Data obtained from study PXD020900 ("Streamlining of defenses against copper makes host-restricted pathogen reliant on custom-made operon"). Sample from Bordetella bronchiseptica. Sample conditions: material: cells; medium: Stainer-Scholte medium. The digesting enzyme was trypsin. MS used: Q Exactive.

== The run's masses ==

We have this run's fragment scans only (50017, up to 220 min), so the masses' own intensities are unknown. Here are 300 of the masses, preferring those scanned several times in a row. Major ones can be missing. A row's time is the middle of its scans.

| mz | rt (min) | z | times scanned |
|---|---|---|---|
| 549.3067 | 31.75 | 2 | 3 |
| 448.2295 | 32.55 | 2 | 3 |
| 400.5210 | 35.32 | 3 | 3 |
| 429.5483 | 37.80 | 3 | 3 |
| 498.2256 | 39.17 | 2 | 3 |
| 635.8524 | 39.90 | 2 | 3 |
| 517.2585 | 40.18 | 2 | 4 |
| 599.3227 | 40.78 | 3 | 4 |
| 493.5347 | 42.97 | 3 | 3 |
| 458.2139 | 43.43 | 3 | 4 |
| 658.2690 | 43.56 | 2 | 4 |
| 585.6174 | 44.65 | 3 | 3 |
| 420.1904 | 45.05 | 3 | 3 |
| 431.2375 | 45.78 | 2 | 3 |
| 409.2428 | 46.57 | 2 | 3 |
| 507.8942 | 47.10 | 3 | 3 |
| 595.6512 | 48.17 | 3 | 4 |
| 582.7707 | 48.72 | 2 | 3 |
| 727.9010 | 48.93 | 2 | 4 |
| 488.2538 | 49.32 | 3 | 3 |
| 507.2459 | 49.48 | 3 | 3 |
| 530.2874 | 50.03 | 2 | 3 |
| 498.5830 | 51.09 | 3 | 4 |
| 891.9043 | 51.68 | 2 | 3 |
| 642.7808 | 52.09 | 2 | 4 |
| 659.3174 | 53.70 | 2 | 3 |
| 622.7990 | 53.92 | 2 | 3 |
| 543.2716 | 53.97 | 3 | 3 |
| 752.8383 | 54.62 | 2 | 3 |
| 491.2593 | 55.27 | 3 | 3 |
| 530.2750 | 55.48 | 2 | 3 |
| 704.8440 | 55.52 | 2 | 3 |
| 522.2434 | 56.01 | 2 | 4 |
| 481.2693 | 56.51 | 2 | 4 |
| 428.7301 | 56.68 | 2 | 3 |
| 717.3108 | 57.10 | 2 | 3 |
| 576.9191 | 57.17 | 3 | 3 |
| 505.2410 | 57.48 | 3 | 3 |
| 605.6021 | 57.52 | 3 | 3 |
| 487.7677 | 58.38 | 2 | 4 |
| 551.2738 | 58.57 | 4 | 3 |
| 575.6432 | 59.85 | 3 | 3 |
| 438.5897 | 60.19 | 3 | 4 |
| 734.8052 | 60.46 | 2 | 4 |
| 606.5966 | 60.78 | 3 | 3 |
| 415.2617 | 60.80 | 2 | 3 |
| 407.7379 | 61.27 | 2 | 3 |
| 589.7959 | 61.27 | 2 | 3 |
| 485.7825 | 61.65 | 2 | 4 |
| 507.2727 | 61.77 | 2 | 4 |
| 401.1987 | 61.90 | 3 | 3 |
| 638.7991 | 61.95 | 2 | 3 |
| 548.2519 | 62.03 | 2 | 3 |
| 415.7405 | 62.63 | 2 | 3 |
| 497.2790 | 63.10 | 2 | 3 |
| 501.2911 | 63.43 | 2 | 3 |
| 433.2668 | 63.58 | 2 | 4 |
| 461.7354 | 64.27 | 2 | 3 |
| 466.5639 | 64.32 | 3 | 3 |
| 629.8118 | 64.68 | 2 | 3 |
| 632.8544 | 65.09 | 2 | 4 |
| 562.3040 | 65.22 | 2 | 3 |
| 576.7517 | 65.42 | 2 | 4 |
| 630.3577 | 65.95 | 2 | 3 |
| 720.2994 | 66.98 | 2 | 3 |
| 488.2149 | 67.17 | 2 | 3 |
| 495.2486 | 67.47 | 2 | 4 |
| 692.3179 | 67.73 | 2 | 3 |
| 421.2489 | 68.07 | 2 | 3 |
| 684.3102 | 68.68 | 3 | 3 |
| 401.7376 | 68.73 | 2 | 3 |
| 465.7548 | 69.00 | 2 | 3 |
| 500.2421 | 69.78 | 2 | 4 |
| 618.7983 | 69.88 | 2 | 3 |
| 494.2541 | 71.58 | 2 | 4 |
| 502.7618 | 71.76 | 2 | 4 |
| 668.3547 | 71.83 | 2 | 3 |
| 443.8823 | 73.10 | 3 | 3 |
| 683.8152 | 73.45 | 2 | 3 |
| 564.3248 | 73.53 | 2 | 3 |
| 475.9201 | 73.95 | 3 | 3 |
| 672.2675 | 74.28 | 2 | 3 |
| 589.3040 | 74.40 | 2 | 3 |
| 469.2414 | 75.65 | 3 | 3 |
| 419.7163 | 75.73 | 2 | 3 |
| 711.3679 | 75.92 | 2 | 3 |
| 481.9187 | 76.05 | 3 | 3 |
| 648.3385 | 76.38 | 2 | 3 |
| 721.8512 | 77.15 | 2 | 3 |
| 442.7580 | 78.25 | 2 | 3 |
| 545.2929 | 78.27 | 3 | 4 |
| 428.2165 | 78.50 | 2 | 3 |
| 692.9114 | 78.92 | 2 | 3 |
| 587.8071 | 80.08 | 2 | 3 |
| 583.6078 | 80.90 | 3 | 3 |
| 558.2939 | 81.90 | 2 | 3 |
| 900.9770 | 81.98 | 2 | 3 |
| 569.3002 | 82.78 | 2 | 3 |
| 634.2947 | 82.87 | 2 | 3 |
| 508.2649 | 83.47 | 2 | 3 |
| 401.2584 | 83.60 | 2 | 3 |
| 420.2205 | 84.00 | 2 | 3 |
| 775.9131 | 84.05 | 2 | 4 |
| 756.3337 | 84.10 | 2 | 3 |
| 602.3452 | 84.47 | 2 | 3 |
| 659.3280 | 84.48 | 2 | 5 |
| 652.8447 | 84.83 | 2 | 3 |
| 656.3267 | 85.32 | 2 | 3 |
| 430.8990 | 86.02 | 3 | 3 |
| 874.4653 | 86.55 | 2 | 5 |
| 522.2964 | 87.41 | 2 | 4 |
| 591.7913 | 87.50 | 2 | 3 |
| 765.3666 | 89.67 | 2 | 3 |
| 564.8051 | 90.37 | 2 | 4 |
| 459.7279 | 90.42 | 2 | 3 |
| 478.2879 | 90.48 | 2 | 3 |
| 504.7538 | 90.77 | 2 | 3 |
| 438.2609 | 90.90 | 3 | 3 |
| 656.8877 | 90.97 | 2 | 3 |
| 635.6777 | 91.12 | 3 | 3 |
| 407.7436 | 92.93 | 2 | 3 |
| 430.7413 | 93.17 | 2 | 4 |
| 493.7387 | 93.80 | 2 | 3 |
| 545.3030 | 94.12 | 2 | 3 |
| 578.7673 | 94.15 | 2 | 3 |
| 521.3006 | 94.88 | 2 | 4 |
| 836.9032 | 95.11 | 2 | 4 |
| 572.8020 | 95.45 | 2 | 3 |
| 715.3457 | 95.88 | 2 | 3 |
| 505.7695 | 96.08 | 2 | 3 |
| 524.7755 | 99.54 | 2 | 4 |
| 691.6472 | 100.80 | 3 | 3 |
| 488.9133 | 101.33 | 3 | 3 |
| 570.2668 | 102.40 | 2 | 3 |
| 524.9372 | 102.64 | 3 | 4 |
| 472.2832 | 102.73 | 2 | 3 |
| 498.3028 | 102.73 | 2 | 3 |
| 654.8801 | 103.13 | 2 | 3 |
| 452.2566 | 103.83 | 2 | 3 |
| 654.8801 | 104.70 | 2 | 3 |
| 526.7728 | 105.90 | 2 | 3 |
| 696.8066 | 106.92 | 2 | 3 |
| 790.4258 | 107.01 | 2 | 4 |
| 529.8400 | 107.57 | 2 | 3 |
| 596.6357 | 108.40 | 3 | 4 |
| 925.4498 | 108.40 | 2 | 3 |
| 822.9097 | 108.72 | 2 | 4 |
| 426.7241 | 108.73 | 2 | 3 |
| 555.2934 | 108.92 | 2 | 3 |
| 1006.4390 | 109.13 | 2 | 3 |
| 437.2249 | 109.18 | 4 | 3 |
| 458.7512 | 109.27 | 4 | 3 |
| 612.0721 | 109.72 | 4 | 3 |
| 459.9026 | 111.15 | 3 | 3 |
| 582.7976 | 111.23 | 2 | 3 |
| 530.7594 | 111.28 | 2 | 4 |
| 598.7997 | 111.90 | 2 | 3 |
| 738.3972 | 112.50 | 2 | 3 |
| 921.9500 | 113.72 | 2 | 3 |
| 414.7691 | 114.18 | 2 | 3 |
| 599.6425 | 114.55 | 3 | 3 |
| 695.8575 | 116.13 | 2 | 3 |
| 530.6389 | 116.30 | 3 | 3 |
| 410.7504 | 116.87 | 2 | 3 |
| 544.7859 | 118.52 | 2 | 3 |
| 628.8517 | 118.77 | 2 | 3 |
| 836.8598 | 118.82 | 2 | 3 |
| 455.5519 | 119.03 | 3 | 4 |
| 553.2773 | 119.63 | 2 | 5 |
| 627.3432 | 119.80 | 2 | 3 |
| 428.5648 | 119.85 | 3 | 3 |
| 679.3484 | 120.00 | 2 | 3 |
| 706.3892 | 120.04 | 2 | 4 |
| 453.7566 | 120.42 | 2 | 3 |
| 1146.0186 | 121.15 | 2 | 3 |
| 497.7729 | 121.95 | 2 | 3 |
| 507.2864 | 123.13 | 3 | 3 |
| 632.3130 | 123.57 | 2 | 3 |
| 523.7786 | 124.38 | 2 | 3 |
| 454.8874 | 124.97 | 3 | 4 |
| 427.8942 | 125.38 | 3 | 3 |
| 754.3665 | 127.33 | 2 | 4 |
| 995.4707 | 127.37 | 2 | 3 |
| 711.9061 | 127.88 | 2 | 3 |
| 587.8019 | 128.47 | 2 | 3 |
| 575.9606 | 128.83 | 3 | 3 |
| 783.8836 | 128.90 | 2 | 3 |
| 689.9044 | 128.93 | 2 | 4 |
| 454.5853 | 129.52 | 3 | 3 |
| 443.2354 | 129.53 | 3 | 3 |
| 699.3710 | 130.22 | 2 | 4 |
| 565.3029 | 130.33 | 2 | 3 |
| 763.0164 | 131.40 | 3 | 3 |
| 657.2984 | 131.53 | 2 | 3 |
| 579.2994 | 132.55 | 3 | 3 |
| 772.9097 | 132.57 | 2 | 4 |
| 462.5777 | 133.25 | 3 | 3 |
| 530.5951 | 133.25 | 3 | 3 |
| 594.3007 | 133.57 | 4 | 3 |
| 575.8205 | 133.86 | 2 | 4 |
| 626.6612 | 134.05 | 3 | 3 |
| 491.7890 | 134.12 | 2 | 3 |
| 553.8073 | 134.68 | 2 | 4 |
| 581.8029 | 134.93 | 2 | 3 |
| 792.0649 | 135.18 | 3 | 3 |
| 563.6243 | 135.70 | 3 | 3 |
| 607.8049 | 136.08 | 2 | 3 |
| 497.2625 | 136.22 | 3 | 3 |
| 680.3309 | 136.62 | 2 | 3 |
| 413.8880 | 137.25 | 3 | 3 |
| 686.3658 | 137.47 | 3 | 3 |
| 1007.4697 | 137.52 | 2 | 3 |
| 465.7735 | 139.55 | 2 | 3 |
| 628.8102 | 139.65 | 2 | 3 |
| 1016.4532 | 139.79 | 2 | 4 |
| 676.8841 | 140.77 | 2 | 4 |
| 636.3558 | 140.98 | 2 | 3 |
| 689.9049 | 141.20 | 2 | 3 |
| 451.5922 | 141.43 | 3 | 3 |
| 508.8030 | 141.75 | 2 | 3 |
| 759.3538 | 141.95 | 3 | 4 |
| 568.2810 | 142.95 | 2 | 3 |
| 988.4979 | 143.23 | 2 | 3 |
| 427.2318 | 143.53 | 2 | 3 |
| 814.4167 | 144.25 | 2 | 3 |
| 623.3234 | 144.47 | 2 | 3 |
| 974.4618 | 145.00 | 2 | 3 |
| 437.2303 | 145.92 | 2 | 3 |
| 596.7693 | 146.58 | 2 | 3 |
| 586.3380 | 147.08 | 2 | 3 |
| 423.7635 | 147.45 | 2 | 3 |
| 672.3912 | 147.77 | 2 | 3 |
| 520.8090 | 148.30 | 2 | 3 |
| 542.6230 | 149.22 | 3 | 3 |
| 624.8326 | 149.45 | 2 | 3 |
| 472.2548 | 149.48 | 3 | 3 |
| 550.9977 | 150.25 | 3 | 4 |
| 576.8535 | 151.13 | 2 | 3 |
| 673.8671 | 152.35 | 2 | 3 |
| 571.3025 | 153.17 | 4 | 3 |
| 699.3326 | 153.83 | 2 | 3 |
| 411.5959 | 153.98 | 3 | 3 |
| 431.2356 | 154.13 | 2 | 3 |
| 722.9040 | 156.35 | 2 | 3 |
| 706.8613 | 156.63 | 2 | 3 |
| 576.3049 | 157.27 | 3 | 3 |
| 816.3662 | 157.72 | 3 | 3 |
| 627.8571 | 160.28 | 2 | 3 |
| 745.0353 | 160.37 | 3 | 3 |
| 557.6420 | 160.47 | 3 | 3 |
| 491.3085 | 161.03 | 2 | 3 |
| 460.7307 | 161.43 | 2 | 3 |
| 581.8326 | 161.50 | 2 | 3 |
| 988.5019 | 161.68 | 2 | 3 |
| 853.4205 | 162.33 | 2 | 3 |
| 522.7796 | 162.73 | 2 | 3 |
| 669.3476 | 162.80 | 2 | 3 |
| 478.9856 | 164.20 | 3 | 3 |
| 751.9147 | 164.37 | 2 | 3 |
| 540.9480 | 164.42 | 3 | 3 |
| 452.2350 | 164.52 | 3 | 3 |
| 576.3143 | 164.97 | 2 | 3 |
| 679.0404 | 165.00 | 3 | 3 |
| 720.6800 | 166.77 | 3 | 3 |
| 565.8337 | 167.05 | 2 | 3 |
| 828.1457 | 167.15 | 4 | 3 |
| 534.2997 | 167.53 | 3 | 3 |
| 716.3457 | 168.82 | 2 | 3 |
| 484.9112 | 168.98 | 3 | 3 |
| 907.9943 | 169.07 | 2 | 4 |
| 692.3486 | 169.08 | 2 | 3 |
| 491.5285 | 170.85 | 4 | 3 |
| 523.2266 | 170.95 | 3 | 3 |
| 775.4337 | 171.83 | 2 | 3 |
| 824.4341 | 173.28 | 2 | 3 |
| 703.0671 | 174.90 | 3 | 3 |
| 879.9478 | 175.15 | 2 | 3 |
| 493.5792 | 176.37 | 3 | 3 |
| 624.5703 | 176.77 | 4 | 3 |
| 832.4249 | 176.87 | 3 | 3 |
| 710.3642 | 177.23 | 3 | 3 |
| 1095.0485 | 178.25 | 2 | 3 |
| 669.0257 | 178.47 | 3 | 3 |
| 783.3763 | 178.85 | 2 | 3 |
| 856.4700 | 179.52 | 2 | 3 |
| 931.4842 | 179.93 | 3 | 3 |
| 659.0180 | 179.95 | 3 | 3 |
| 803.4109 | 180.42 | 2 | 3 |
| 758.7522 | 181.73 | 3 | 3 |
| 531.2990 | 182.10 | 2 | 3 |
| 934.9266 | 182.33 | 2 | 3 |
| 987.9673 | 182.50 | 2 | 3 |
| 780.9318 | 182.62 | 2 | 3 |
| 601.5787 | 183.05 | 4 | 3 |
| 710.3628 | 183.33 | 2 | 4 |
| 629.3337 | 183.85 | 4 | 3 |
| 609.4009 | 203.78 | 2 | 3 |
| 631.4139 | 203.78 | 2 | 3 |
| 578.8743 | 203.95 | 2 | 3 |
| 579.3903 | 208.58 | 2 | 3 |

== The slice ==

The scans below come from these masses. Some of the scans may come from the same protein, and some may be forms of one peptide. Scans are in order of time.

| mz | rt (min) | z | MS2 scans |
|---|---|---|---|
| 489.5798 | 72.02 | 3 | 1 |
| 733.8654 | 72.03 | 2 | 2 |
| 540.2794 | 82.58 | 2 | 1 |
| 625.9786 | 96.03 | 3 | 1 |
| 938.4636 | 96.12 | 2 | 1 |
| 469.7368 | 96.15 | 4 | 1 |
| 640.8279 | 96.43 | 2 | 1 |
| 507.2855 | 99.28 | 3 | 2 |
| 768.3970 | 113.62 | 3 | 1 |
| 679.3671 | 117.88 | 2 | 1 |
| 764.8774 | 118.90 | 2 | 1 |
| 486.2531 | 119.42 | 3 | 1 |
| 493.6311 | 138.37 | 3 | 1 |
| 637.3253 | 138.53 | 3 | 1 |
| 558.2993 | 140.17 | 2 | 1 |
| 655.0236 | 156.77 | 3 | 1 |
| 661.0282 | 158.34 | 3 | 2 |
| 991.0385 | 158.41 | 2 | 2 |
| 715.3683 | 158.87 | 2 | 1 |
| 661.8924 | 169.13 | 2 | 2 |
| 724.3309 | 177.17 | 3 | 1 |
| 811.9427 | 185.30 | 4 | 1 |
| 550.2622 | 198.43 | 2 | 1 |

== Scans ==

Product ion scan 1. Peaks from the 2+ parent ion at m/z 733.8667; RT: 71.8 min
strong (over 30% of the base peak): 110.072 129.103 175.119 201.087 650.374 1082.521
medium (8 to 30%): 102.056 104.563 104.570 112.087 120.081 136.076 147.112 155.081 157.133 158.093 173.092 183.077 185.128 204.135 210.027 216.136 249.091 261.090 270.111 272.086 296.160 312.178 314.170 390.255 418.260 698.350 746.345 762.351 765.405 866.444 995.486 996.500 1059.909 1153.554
Peak assignments: {"y1 +R": 175.119, "y2 +H": 312.178, "y6": 650.374, "y7 +D": 765.405, "y8 +T": 866.444, "y9 +E": 995.486, "y10 +S": 1082.521, "y11 +A": 1153.554, "b2 +EA": 201.087, "b3 +L": 314.170, "y1-17": 158.093, "b2-18": 183.077, "b3-18": 296.160, "a1": 102.056, "a2": 173.092, "int. AL-28": 157.133, "int. AL": 185.128, "imm(H)": 110.072, "imm(R-17)": 112.087}
Match: EALASETDPAAVHR (very high, 99%)

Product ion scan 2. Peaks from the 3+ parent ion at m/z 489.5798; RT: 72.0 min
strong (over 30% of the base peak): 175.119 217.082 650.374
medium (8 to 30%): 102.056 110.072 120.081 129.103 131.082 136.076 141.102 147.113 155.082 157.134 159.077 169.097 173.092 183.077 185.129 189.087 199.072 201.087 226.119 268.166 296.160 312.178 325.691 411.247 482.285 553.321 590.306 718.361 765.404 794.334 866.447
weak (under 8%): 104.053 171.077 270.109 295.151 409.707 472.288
The same neutral mass as scan 1, in a different charge state and at about the same time. The peaks in common include scan 1's b2, y1, y2, y6, y7 and y8.
Peak assignments: {"y1 +R": 175.119, "y2 +H": 312.178, "y3 +V": 411.247, "y4 +A": 482.285, "y5 +A": 553.321, "y6 +P": 650.374, "y6(2+)": 325.691, "y7 +D": 765.404, "y8 +T": 866.447, "b2 +EA": 201.087, "y2-17": 295.151, "b2-18": 183.077, "b3-18": 296.160, "a1": 102.056, "a2": 173.092, "int. AS-28": 131.082, "int. PA-28": 141.102, "int. AL-28": 157.134, "int. AS": 159.077, "int. PA": 169.097, "int. AL": 185.129, "int. SE-28": 189.087, "int. SE-18": 199.072, "int. SE": 217.082, "imm(H)": 110.072}
Match: EALASETDPAAVHR (very high, 99%)

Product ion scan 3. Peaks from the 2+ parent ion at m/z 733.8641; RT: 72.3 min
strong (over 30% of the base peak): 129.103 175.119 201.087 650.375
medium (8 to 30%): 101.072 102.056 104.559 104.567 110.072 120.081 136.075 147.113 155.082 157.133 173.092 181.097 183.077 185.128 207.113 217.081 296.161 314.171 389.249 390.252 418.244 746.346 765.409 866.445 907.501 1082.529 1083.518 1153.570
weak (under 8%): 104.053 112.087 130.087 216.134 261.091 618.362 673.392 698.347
Same neutral mass as scan 2, in a different charge state and at about the same time. Shared peaks include scan 2's b2, y1, y6, y7 and y8.
Peak assignments: {"y1 +R": 175.119, "y6": 650.375, "y7 +D": 765.409, "y8 +T": 866.445, "y10 +SE": 1082.529, "y11 +A": 1153.570, "b2 +EA": 201.087, "b3 +L": 314.171, "b2-18": 183.077, "b3-18": 296.161, "a1": 102.056, "a2": 173.092, "int. AL-28": 157.133, "int. AL": 185.128, "int. SE": 217.081, "imm(H)": 110.072, "imm(R-17)": 112.087}
Match: EALASETDPAAVHR (very high, 99%)

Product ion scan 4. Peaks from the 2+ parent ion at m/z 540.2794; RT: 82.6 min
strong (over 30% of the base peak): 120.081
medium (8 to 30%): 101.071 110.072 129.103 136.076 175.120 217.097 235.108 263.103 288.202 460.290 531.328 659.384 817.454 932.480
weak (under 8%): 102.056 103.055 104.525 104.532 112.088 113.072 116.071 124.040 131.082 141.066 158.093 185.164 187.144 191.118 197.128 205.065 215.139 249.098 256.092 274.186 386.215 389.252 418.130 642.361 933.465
Peak assignments: {"y1 +R": 175.120, "y2 +L": 288.202, "y3 +T": 389.252, "y4 +A": 460.290, "y5 +A": 531.328, "y6 +Q": 659.384, "y8 +GT": 817.454, "y9 +D": 932.480, "b2 +FD": 263.103, "y1-17": 158.093, "y6-17": 642.361, "a2": 235.108, "int. TL-28": 187.144, "int. TL-18": 197.128, "int. TL": 215.139, "imm(Q)": 101.071, "imm(R-17)": 112.088, "imm(F)": 120.081}
Match: FDGTQAATLR (very high, 99%)

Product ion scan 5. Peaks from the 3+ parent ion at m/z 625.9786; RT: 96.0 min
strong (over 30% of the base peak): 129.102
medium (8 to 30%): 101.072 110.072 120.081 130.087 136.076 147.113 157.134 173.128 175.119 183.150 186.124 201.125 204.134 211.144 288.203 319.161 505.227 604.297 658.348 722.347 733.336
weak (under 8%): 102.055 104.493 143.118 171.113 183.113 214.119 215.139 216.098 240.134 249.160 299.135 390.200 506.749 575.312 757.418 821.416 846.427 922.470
Peak assignments: {"y1 +K": 147.113, "y2 +G": 204.134, "y3 +D": 319.161, "y4 +A": 390.200, "y5 +D": 505.227, "y6 +V": 604.297, "y7 +E": 733.336, "y8 +L": 846.427, "b2 +LG": 171.113, "y1-18": 129.102, "y1-17": 130.087, "y2-18": 186.124, "b10-18(2+)": 506.749, "a2": 143.118, "imm(E)": 102.055, "imm(H)": 110.072}
Match: LGLDHAHANTLEVDADGK (very high, 99%)
Another precursor seems to contribute: LSGATVM[Oxidation]ATDLR [z=2] - y1 175.119, b2 201.125, y2 288.203, y5 575.312, y6 722.347, y7 821.416, y8 922.470

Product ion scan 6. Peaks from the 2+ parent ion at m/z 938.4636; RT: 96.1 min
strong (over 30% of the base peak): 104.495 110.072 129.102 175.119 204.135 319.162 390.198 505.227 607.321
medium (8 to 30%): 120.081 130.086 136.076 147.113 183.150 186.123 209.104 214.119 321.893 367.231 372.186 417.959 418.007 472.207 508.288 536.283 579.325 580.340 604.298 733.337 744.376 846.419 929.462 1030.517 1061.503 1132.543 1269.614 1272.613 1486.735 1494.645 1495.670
Same neutral mass as scan 5, at another charge and at about the same time. The peaks in common include scan 5's y1, y2, y3, y4, y5, y6, y7 and y8.
Peak assignments: {"y1 +K": 147.113, "y2 +G": 204.135, "y3 +D": 319.162, "y4 +A": 390.198, "y5 +D": 505.227, "y6 +V": 604.298, "y7 +E": 733.337, "y8 +L": 846.419, "y10 +NT": 1061.503, "y11 +A": 1132.543, "y12 +H": 1269.614, "b5": 536.283, "b6 +A": 607.321, "b7 +H": 744.376, "b9 +AN": 929.462, "b10 +T": 1030.517, "b14": 1486.735, "y1-18": 129.102, "y1-17": 130.086, "y2-18": 186.123, "y4-18": 372.186, "a5": 508.288, "a6": 579.325, "int. HA": 209.104, "imm(H)": 110.072}
Match: LGLDHAHANTLEVDADGK (very high, 99%)

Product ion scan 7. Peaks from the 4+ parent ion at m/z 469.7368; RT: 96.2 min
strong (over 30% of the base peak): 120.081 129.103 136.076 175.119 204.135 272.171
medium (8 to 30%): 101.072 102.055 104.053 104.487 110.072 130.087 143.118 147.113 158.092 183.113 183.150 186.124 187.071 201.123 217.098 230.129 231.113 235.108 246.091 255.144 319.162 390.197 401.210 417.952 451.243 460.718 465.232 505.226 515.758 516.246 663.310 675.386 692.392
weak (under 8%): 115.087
The same neutral mass as scan 5, at another charge and at about the same time. Shared peaks include scan 5's y1, y2, y3, y4 and y5.
Peak assignments: {"y1 +K": 147.113, "y2 +G": 204.135, "y3 +D": 319.162, "y4 +A": 390.197, "y5 +D": 505.226, "b9(2+)": 465.232, "b10(2+) +T": 515.758, "y1-18": 129.103, "y1-17": 130.087, "y2-18": 186.124, "a2": 143.118, "imm(E)": 102.055, "imm(H)": 110.072}
Match: LGLDHAHANTLEVDADGK (high, 90%)

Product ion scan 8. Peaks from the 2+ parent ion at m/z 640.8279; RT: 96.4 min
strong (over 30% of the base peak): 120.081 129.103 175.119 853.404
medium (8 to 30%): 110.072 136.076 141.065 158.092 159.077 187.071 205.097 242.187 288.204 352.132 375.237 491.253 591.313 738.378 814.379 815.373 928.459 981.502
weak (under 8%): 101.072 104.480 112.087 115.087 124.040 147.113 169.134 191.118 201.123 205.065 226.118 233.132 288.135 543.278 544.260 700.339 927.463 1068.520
Peak assignments: {"y1 +R": 175.119, "y2 +L": 288.204, "y3 +S": 375.237, "y5 +SE": 591.313, "y6 +F": 738.378, "y7 +D": 853.404, "y8 +K": 981.502, "y8(2+)": 491.253, "b2 +GE": 187.071, "b5 +IKD": 543.278, "y1-17": 158.092, "a2": 159.077, "int. SL": 201.123, "int. IK": 242.187, "imm(R-17)": 112.087, "imm(F)": 120.081}
Match: GEIKDFSESLR (very high, 99%)

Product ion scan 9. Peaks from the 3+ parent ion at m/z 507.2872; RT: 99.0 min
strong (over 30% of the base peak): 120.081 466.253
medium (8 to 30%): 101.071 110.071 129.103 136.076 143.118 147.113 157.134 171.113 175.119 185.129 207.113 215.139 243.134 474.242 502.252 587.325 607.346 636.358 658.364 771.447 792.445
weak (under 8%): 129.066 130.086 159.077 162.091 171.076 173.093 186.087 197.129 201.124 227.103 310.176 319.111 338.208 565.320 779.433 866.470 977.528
Peak assignments: {"y1 +R": 175.119, "y4 +PHG": 466.253, "y5 +V": 565.320, "y6 +A": 636.358, "y8 +GV": 792.445, "y10 +GQ": 977.528, "b2 +LG": 171.113, "b10-18": 866.470, "a2": 143.118, "imm(Q)": 101.071, "imm(H)": 110.071}
Match: LGSTALGQGVAVPHGR (high, 90%)

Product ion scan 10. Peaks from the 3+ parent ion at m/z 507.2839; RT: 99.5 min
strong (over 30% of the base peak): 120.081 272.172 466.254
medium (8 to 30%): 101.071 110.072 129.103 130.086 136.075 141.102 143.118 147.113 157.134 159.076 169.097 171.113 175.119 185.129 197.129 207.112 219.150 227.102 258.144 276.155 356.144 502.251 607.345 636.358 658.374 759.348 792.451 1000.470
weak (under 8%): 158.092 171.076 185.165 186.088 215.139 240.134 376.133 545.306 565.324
Same precursor as scan 9. The peaks in common include scan 9's b2, y1, y4, y5, y6 and y8.
Peak assignments: {"y1 +R": 175.119, "y4 +PHG": 466.254, "y5 +V": 565.324, "y6 +A": 636.358, "y8 +GV": 792.451, "b2 +LG": 171.113, "b3 +S": 258.144, "y1-17": 158.092, "b3-18": 240.134, "a2": 143.118, "imm(Q)": 101.071, "imm(H)": 110.072}
Match: LGSTALGQGVAVPHGR (high, 90%)

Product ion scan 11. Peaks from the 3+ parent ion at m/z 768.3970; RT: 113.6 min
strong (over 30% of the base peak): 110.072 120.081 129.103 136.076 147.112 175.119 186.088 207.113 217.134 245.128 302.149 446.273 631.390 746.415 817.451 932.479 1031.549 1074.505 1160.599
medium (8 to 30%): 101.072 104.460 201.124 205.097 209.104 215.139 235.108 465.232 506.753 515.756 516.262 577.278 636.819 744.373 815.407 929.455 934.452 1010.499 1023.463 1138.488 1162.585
Against scan 7, this peptide measures about 427.25 Da heavier. The peaks in common include that scan's b9(2+) and b10(2+). Moved by the same mass: that scan's y2 to 631.390 (y6 here), y3 to 746.415 (y7 here), y4 to 817.451 (y8 here), y5 to 932.479 (y9 here).
Peak assignments: {"y1 +R": 175.119, "y4 +LTG": 446.273, "y6 +GK": 631.390, "y7 +D": 746.415, "y8 +A": 817.451, "y9 +D": 932.479, "y10 +V": 1031.549, "y11 +E": 1160.599, "y19(2+)": 1010.499, "b7": 744.373, "b8 +A": 815.407, "b9 +N": 929.455, "b9(2+)": 465.232, "b10(2+) +T": 515.756, "b12(2+) +LE": 636.819, "b10-18(2+)": 506.753, "int. AN": 186.088, "int. HA": 209.104, "int. TL": 215.139, "imm(H)": 110.072, "b10(2+) 13C": 516.262}
Match: LGLDHAHANTLEVDADGKLTGR (very high, 99%)

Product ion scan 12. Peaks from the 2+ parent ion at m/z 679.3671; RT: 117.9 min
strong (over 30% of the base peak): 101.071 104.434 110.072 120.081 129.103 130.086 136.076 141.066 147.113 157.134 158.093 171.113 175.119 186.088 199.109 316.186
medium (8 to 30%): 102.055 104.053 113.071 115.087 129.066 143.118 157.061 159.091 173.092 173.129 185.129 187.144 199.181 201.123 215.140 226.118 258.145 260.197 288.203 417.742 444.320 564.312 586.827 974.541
Peak assignments: {"y1 +K": 147.113, "y2 +I": 260.197, "y4 +AL": 444.320, "y10": 974.541, "y12(2+) +PT": 586.827, "b2 +NA": 186.088, "y1-18": 129.103, "y1-17": 130.086, "a2": 158.093, "int. SAV": 258.145, "imm(E)": 102.055}
Match: NAPTGSESAVALIK (high, 90%)

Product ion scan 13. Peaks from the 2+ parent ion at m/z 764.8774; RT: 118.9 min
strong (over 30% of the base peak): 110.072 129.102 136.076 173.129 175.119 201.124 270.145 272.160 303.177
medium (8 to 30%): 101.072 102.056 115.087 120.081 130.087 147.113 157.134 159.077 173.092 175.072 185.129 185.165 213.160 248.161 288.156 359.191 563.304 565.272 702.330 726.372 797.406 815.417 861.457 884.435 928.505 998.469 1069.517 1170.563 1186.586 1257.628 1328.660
Peak assignments: {"y1 +K": 147.113, "y2 +T": 248.161, "y5 +DSL": 563.304, "y6 +Y": 726.372, "y7 +A": 797.406, "y8 +S": 884.435, "y9 +N": 998.469, "y10 +A": 1069.517, "y11 +T": 1170.563, "b2 +SS": 175.072, "b3 +L": 288.156, "b4 +A": 359.191, "y1-18": 129.102, "y1-17": 130.087, "b3-18": 270.145, "int. SLA": 272.160, "imm(Y)": 136.076}
Match: SSLATANSAYDSLTK (very high, 99%)

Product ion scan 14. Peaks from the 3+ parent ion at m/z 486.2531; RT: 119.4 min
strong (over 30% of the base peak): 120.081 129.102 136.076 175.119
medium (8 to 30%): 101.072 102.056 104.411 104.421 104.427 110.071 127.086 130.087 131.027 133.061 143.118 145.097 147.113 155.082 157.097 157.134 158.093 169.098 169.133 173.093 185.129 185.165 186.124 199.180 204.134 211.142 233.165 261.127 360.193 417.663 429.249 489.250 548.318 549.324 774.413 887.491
Peak assignments: none made
Match: unassigned

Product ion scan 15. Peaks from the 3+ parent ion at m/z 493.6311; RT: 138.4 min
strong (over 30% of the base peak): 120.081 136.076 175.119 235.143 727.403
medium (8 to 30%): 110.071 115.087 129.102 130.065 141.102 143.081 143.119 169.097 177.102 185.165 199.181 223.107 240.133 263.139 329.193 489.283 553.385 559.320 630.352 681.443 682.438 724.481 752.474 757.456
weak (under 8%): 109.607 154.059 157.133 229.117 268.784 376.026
Peak assignments: {"y1 +R": 175.119, "y5": 559.320, "y6 +A": 630.352, "y7 +P": 727.403, "b5": 553.385, "b7 +AG": 681.443, "b8 +A": 752.474, "b2-17(2+)": 120.081, "a8": 724.481, "int. APA": 240.133}
Match: RVALLAGAPAAALER (high, 90%)

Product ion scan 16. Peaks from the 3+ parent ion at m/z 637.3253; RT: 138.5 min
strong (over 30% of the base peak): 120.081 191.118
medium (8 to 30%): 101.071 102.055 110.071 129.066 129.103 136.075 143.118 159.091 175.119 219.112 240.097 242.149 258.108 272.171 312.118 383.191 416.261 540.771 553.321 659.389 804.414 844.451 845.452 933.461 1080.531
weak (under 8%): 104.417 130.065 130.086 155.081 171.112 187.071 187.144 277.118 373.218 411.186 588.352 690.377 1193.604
Peak assignments: {"y1 +R": 175.119, "y4 +GLA": 416.261, "y5 +H": 553.321, "y6 +H": 690.377, "y7 +N": 804.414, "y8 +E": 933.461, "y9 +F": 1080.531, "y9(2+)": 540.771, "y10 +L": 1193.604, "b2 +AF": 219.112, "a2": 191.118, "int. AG": 129.066, "int. GL-28": 143.118, "int. GL": 171.112, "int. EQ-18": 240.097, "int. AGL": 242.149, "int. EQ": 258.108, "int. FE": 277.118, "imm(Q)": 101.071, "imm(E)": 102.055, "imm(H)": 110.071, "imm(F)": 120.081}
Match: AFEQAGLLFENHHGLAR (very high, 99%)

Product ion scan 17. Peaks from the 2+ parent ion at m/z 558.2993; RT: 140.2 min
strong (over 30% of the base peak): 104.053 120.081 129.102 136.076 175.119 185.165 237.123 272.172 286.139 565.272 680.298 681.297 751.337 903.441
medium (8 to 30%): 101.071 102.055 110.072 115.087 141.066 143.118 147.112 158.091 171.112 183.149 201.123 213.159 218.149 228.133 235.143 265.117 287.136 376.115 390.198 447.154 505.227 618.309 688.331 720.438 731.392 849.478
Peak assignments: {"y1 +K": 147.112, "y2 +A": 218.149, "y4 +GD": 390.198, "y5 +D": 505.227, "y6 +L": 618.309, "y7 +I": 731.392, "y9 +GD": 903.441, "b2 +VL": 213.159, "y1-18": 129.102, "y2-17": 201.123, "a2": 185.165, "int. LGD": 286.139}
Match: VLGDILDGDAK (very high, 99%)
Another precursor seems to contribute: LKDMEAMVADGGFER [z=3] - y1 175.119, y5 565.272, y6 680.298, b6 688.331, y7 751.337

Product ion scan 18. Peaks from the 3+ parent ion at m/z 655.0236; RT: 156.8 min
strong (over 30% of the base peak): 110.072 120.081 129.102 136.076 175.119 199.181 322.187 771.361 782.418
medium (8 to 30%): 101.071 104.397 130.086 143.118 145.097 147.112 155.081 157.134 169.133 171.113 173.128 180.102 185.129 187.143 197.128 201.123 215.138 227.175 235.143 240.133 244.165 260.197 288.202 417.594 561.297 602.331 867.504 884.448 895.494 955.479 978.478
Peak assignments: {"y1 +K": 147.112, "y2 +L": 260.197, "y8": 771.361, "y9 +I": 884.448, "y10 +A": 955.479, "b2 +LS": 201.123, "b7": 782.418, "b8 +I": 895.494, "y1-18": 129.102, "y1-17": 130.086, "a2": 173.128, "a3": 244.165, "a8": 867.504, "imm(Q)": 101.071}
Match: LSARPEQIIAIGDGAND[Dehydrated]LK (very low, 20%); LSARPEQIIAIGD[Dehydrated]GANDLK (very low, 20%)
The site of the modification is ambiguous.

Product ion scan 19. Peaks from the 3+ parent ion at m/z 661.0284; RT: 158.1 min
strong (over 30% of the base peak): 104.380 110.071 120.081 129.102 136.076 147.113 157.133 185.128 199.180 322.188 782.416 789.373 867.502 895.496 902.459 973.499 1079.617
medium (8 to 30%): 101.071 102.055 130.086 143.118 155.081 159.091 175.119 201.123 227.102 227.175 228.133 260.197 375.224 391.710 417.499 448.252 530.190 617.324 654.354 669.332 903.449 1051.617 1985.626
Peak assignments: {"y1 +K": 147.113, "y2 +L": 260.197, "y3 +D": 375.224, "y6 +GAN": 617.324, "y8 +GD": 789.373, "y9 +I": 902.459, "y10 +A": 973.499, "b2 +LS": 201.123, "b6": 654.354, "b7 +Q": 782.416, "b7(2+)": 391.710, "b8 +I": 895.496, "b8(2+)": 448.252, "b10 +IA": 1079.617, "y1-18": 129.102, "y1-17": 130.086, "a8": 867.502, "int. IA-28": 157.133, "int. IA": 185.128, "int. II-28": 199.180, "int. PE": 227.102, "int. II": 227.175, "imm(Q)": 101.071, "imm(E)": 102.055}
Match: LSARPEQIIAIGDGANDLK (very high, 99%)

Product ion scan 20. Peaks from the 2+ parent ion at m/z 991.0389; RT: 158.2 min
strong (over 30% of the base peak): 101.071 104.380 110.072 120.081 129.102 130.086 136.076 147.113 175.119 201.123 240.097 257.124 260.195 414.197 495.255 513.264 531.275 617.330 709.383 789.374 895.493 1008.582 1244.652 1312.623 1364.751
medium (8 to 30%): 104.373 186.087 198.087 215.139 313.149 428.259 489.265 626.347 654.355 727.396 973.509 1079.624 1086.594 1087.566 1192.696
Same neutral mass as scan 19, in a different charge state and at about the same time. The peaks in common include that scan's b6, b8, b10, y1, y2, y6, y8 and y10.
Peak assignments: {"y1 +K": 147.113, "y2 +L": 260.195, "y4 +ND": 489.265, "y6 +GA": 617.330, "y8 +GD": 789.374, "y10 +AI": 973.509, "y11 +I": 1086.594, "b2 +LS": 201.123, "b4 +AR": 428.259, "b6 +PE": 654.355, "b8 +QI": 895.493, "b9 +I": 1008.582, "b10 +A": 1079.624, "b11 +I": 1192.696, "b13 +GD": 1364.751, "y1-18": 129.102, "y1-17": 130.086, "int. ANDL": 414.197, "imm(Q)": 101.071}
Match: LSARPEQIIAIGDGANDLK (very high, 99%)

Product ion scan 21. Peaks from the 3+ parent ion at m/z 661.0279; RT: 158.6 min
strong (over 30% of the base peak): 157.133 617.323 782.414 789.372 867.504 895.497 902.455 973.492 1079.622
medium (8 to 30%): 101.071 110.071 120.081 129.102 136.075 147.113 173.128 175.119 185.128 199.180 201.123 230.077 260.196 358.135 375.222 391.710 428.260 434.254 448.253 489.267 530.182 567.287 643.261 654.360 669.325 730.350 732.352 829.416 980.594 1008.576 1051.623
The same neutral mass as scan 20, in a different charge state and at about the same time. Recurring here: scan 20's b9, b10, y1, y2, y4, y6, y8 and y10.
Peak assignments: {"y1 +K": 147.113, "y2 +L": 260.196, "y3 +D": 375.222, "y4 +N": 489.267, "y6 +GA": 617.323, "y7 +D": 732.352, "y8 +G": 789.372, "y9 +I": 902.455, "y10 +A": 973.492, "b2 +LS": 201.123, "b4 +AR": 428.260, "b6 +PE": 654.360, "b7 +Q": 782.414, "b7(2+)": 391.710, "b8 +I": 895.497, "b8(2+)": 448.253, "b9 +I": 1008.576, "b10 +A": 1079.622, "y1-18": 129.102, "a2": 173.128, "a8": 867.504, "a10": 1051.623, "int. IA-28": 157.133, "int. IA": 185.128, "int. ND": 230.077, "int. DGAN": 358.135, "imm(Q)": 101.071}
Match: LSARPEQIIAIGDGANDLK (very high, 99%)

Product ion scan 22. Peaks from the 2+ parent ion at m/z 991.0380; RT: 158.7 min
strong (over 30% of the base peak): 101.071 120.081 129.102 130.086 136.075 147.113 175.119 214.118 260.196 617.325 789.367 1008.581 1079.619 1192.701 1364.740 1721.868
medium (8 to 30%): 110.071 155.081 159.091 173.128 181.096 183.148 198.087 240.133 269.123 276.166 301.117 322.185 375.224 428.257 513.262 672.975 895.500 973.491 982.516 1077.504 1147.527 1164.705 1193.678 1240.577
The same neutral mass as scan 21, in a different charge state and at about the same time. Shared peaks include that scan's b9, b10, y1, y2, y3, y6, y8 and y10.
Peak assignments: {"y1 +K": 147.113, "y2 +L": 260.196, "y3 +D": 375.224, "y6 +GAN": 617.325, "y8 +GD": 789.367, "y10 +AI": 973.491, "b4": 428.257, "b8": 895.500, "b9 +I": 1008.581, "b10 +A": 1079.619, "b11 +I": 1192.701, "b13 +GD": 1364.740, "b17": 1721.868, "y1-18": 129.102, "y1-17": 130.086, "a2": 173.128, "a11": 1164.705, "parent-17(2+)": 982.516, "imm(Q)": 101.071}
Match: LSARPEQIIAIGDGANDLK (very high, 99%)

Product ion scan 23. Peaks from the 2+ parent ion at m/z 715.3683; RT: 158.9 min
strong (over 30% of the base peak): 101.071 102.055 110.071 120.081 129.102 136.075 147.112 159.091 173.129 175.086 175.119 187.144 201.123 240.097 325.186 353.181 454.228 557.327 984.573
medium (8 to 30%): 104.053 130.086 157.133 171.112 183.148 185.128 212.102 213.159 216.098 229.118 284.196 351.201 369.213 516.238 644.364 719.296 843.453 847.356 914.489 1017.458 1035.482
Peak assignments: {"y1 +K": 147.112, "y5": 557.327, "y6 +S": 644.364, "y8 +AQ": 843.453, "y9 +A": 914.489, "b2 +[Gln->pyro-Glu]-QQ": 240.097, "b3 +L": 353.181, "b4 +Y": 516.238, "y1-18": 129.102, "y1-17": 130.086, "a2": 212.102, "a3": 325.186, "imm(Q)": 101.071, "imm(E)": 102.055, "imm(Y)": 136.075}
Match: [Gln->pyro-Glu]-QQLYAAQSPEALK (very high, 99%)

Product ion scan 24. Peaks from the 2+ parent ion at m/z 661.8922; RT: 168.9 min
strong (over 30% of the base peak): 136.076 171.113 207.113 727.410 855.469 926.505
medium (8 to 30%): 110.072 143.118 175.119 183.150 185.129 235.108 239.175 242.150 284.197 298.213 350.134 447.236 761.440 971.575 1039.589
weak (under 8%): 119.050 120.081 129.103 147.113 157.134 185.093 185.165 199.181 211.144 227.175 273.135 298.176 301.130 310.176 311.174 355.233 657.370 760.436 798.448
Peak assignments: {"y1 +R": 175.119, "y7": 727.410, "y8 +A": 798.448, "y9 +G": 855.469, "y10 +A": 926.505, "y11 +L": 1039.589, "b2 +VA": 171.113, "b3 +L": 284.197, "a2": 143.118, "int. LAG": 242.150, "int. ALL": 298.213, "int. APAA": 311.174, "int. LLAG": 355.233}
Match: VALLAGAPAAALER (very high, 99%)

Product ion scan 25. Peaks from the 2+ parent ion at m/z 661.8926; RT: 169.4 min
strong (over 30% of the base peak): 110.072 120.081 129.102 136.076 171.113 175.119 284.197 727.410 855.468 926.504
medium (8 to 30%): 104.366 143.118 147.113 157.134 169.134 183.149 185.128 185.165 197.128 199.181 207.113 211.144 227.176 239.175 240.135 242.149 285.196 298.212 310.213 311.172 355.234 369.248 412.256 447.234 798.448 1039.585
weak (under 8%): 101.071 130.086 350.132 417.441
Same precursor as scan 24. The peaks in common include scan 24's b2, b3, y1, y7, y8, y9, y10 and y11.
Peak assignments: {"y1 +R": 175.119, "y7": 727.410, "y8 +A": 798.448, "y9 +G": 855.468, "y10 +A": 926.504, "y11 +L": 1039.585, "b2 +VA": 171.113, "b3 +L": 284.197, "a2": 143.118, "int. AL-28": 157.134, "int. AL": 185.128, "int. LL-28": 199.181, "int. LL": 227.176, "int. APA": 240.135, "int. LAG": 242.149, "int. ALL": 298.212, "int. APAA": 311.172, "int. LLAG": 355.234, "int. ALLA": 369.248}
Match: VALLAGAPAAALER (very high, 99%)

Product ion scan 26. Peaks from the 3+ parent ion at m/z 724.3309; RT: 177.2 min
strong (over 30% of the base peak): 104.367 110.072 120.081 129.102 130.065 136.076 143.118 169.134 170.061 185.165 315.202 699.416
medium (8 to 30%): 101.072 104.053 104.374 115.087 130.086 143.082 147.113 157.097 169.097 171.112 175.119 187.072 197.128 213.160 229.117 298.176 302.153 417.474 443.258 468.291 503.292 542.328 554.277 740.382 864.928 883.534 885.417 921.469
Peak assignments: none made
Match: not identified

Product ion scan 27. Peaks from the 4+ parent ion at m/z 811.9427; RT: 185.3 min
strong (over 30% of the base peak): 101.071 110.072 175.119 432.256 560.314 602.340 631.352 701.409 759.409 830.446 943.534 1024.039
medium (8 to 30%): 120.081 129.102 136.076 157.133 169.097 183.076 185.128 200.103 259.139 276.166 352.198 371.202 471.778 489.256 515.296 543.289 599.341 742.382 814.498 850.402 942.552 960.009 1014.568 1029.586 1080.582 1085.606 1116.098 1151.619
Peak assignments: {"y1 +R": 175.119, "y2 +T": 276.166, "y4 +GV": 432.256, "y5 +Q": 560.314, "y6 +A": 631.352, "y7 +Q": 759.409, "y8 +A": 830.446, "y9 +L": 943.534, "y10 +A": 1014.568, "y11 +A": 1085.606, "b3 +TIH": 352.198, "b4 +H": 489.256, "b5 +L": 602.340, "b6 +V": 701.409, "b7 +I": 814.498, "b8 +Q": 942.552, "b8(2+)": 471.778, "b9 +S": 1029.586, "b9(2+)": 515.296, "b11(2+) +PA": 599.341, "b18(2+)": 960.009, "b19(2+) +Q": 1024.039, "b20(2+) +L": 1080.582, "b21(2+) +A": 1116.098, "b22(2+) +A": 1151.619, "y2-17": 259.139, "y5-17": 543.289, "y7-17": 742.382, "y7-18(2+)": 371.202, "int. AL-28": 157.133, "int. PA": 169.097, "int. AL": 185.128, "int. AQ": 200.103, "imm(Q)": 101.071, "imm(H)": 110.072}
Match: TIHHLVIQSPALAAEHAEQLAALAQAQGVTR (very high, 99%)

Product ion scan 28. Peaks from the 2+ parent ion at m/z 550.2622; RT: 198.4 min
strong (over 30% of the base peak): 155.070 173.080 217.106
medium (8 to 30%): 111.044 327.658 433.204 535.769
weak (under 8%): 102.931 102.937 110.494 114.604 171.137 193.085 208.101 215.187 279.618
Peak assignments: {"y3 +EER": 433.204}
Match: AYREFEER (very low, 35%)

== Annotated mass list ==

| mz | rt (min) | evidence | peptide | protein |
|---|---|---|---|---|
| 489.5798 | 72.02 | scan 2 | EALASETDPAAVHR | PTS IIA-like nitrogen-regulatory protein PtsN (A0ABR4RLB2) |
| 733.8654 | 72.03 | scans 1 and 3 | EALASETDPAAVHR | PTS IIA-like nitrogen-regulatory protein PtsN (A0ABR4RLB2) |
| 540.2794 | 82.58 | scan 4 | FDGTQAATLR | Fido domain-containing protein (A0A0H3LJJ5) |
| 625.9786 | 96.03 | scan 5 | LGLDHAHANTLEVDADGK | serB |
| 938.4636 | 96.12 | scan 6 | LGLDHAHANTLEVDADGK | serB |
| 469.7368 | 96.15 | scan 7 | LGLDHAHANTLEVDADGK | serB |
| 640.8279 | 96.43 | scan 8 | GEIKDFSESLR | serB |
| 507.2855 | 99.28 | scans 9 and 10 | LGSTALGQGVAVPHGR | PTS IIA-like nitrogen-regulatory protein PtsN (A0ABR4RLB2) |
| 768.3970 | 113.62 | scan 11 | LGLDHAHANTLEVDADGKLTGR | serB |
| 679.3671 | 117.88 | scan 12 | NAPTGSESAVALIK | Phasin protein (A0ABR4RB48) |
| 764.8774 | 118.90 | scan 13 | SSLATANSAYDSLTK | Phasin protein (A0ABR4RB48) |
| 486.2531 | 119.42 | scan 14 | unknown | - |
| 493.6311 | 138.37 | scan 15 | RVALLAGAPAAALER | serB |
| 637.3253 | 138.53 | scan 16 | AFEQAGLLFENHHGLAR | PTS IIA-like nitrogen-regulatory protein PtsN (A0ABR4RLB2) |
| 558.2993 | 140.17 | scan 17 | VLGDILDGDAK | serB |
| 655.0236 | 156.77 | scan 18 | LSARPEQIIAIGDGAND[Dehydrated]LK (only a guess) | serB, if the peptide is right |
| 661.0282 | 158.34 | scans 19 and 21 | LSARPEQIIAIGDGANDLK | serB |
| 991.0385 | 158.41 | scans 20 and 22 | LSARPEQIIAIGDGANDLK | serB |
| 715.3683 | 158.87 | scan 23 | [Gln->pyro-Glu]-QQLYAAQSPEALK | Fido domain-containing protein (A0A0H3LJJ5) |
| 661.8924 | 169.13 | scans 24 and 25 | VALLAGAPAAALER | serB |
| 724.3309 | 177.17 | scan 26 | unknown | - |
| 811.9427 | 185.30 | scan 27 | TIHHLVIQSPALAAEHAEQLAALAQAQGVTR | serB |
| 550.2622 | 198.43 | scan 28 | AYREFEER (only a guess) | Fido domain-containing protein (A0A0H3LJJ5), if the peptide is right |

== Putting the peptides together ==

- Scans 1, 2, 3, 9, 10 and 16: 3 peptides of PTS IIA-like nitrogen-regulatory protein PtsN (L490_4331, A0ABR4RLB2). These scans cover residues 28-44, 57-72 and 134-147 of its 154 residues.
- Scans 4 and 23: 2 peptides of Fido domain-containing protein (BB0907, A0A0H3LJJ5). These scans cover residues 14-23 and 32-44 of its 348 residues. Scan 28 may belong here too.
- Scans 5, 6, 7, 8, 11, 15, 17, 19, 20, 21, 22, 24, 25 and 27: 8 peptides of Phosphoserine phosphatase (serB, A0ABR4RLB3). These scans cover residues 2-32, 116-126, 128-142, 186-218 and 229-247 of its 286 residues. Scan 18 may belong here too.
- Scans 12 and 13: 2 peptides of Phasin protein (L490_3793, A0ABR4RB48). These scans cover residues 122-150 of its 192 residues.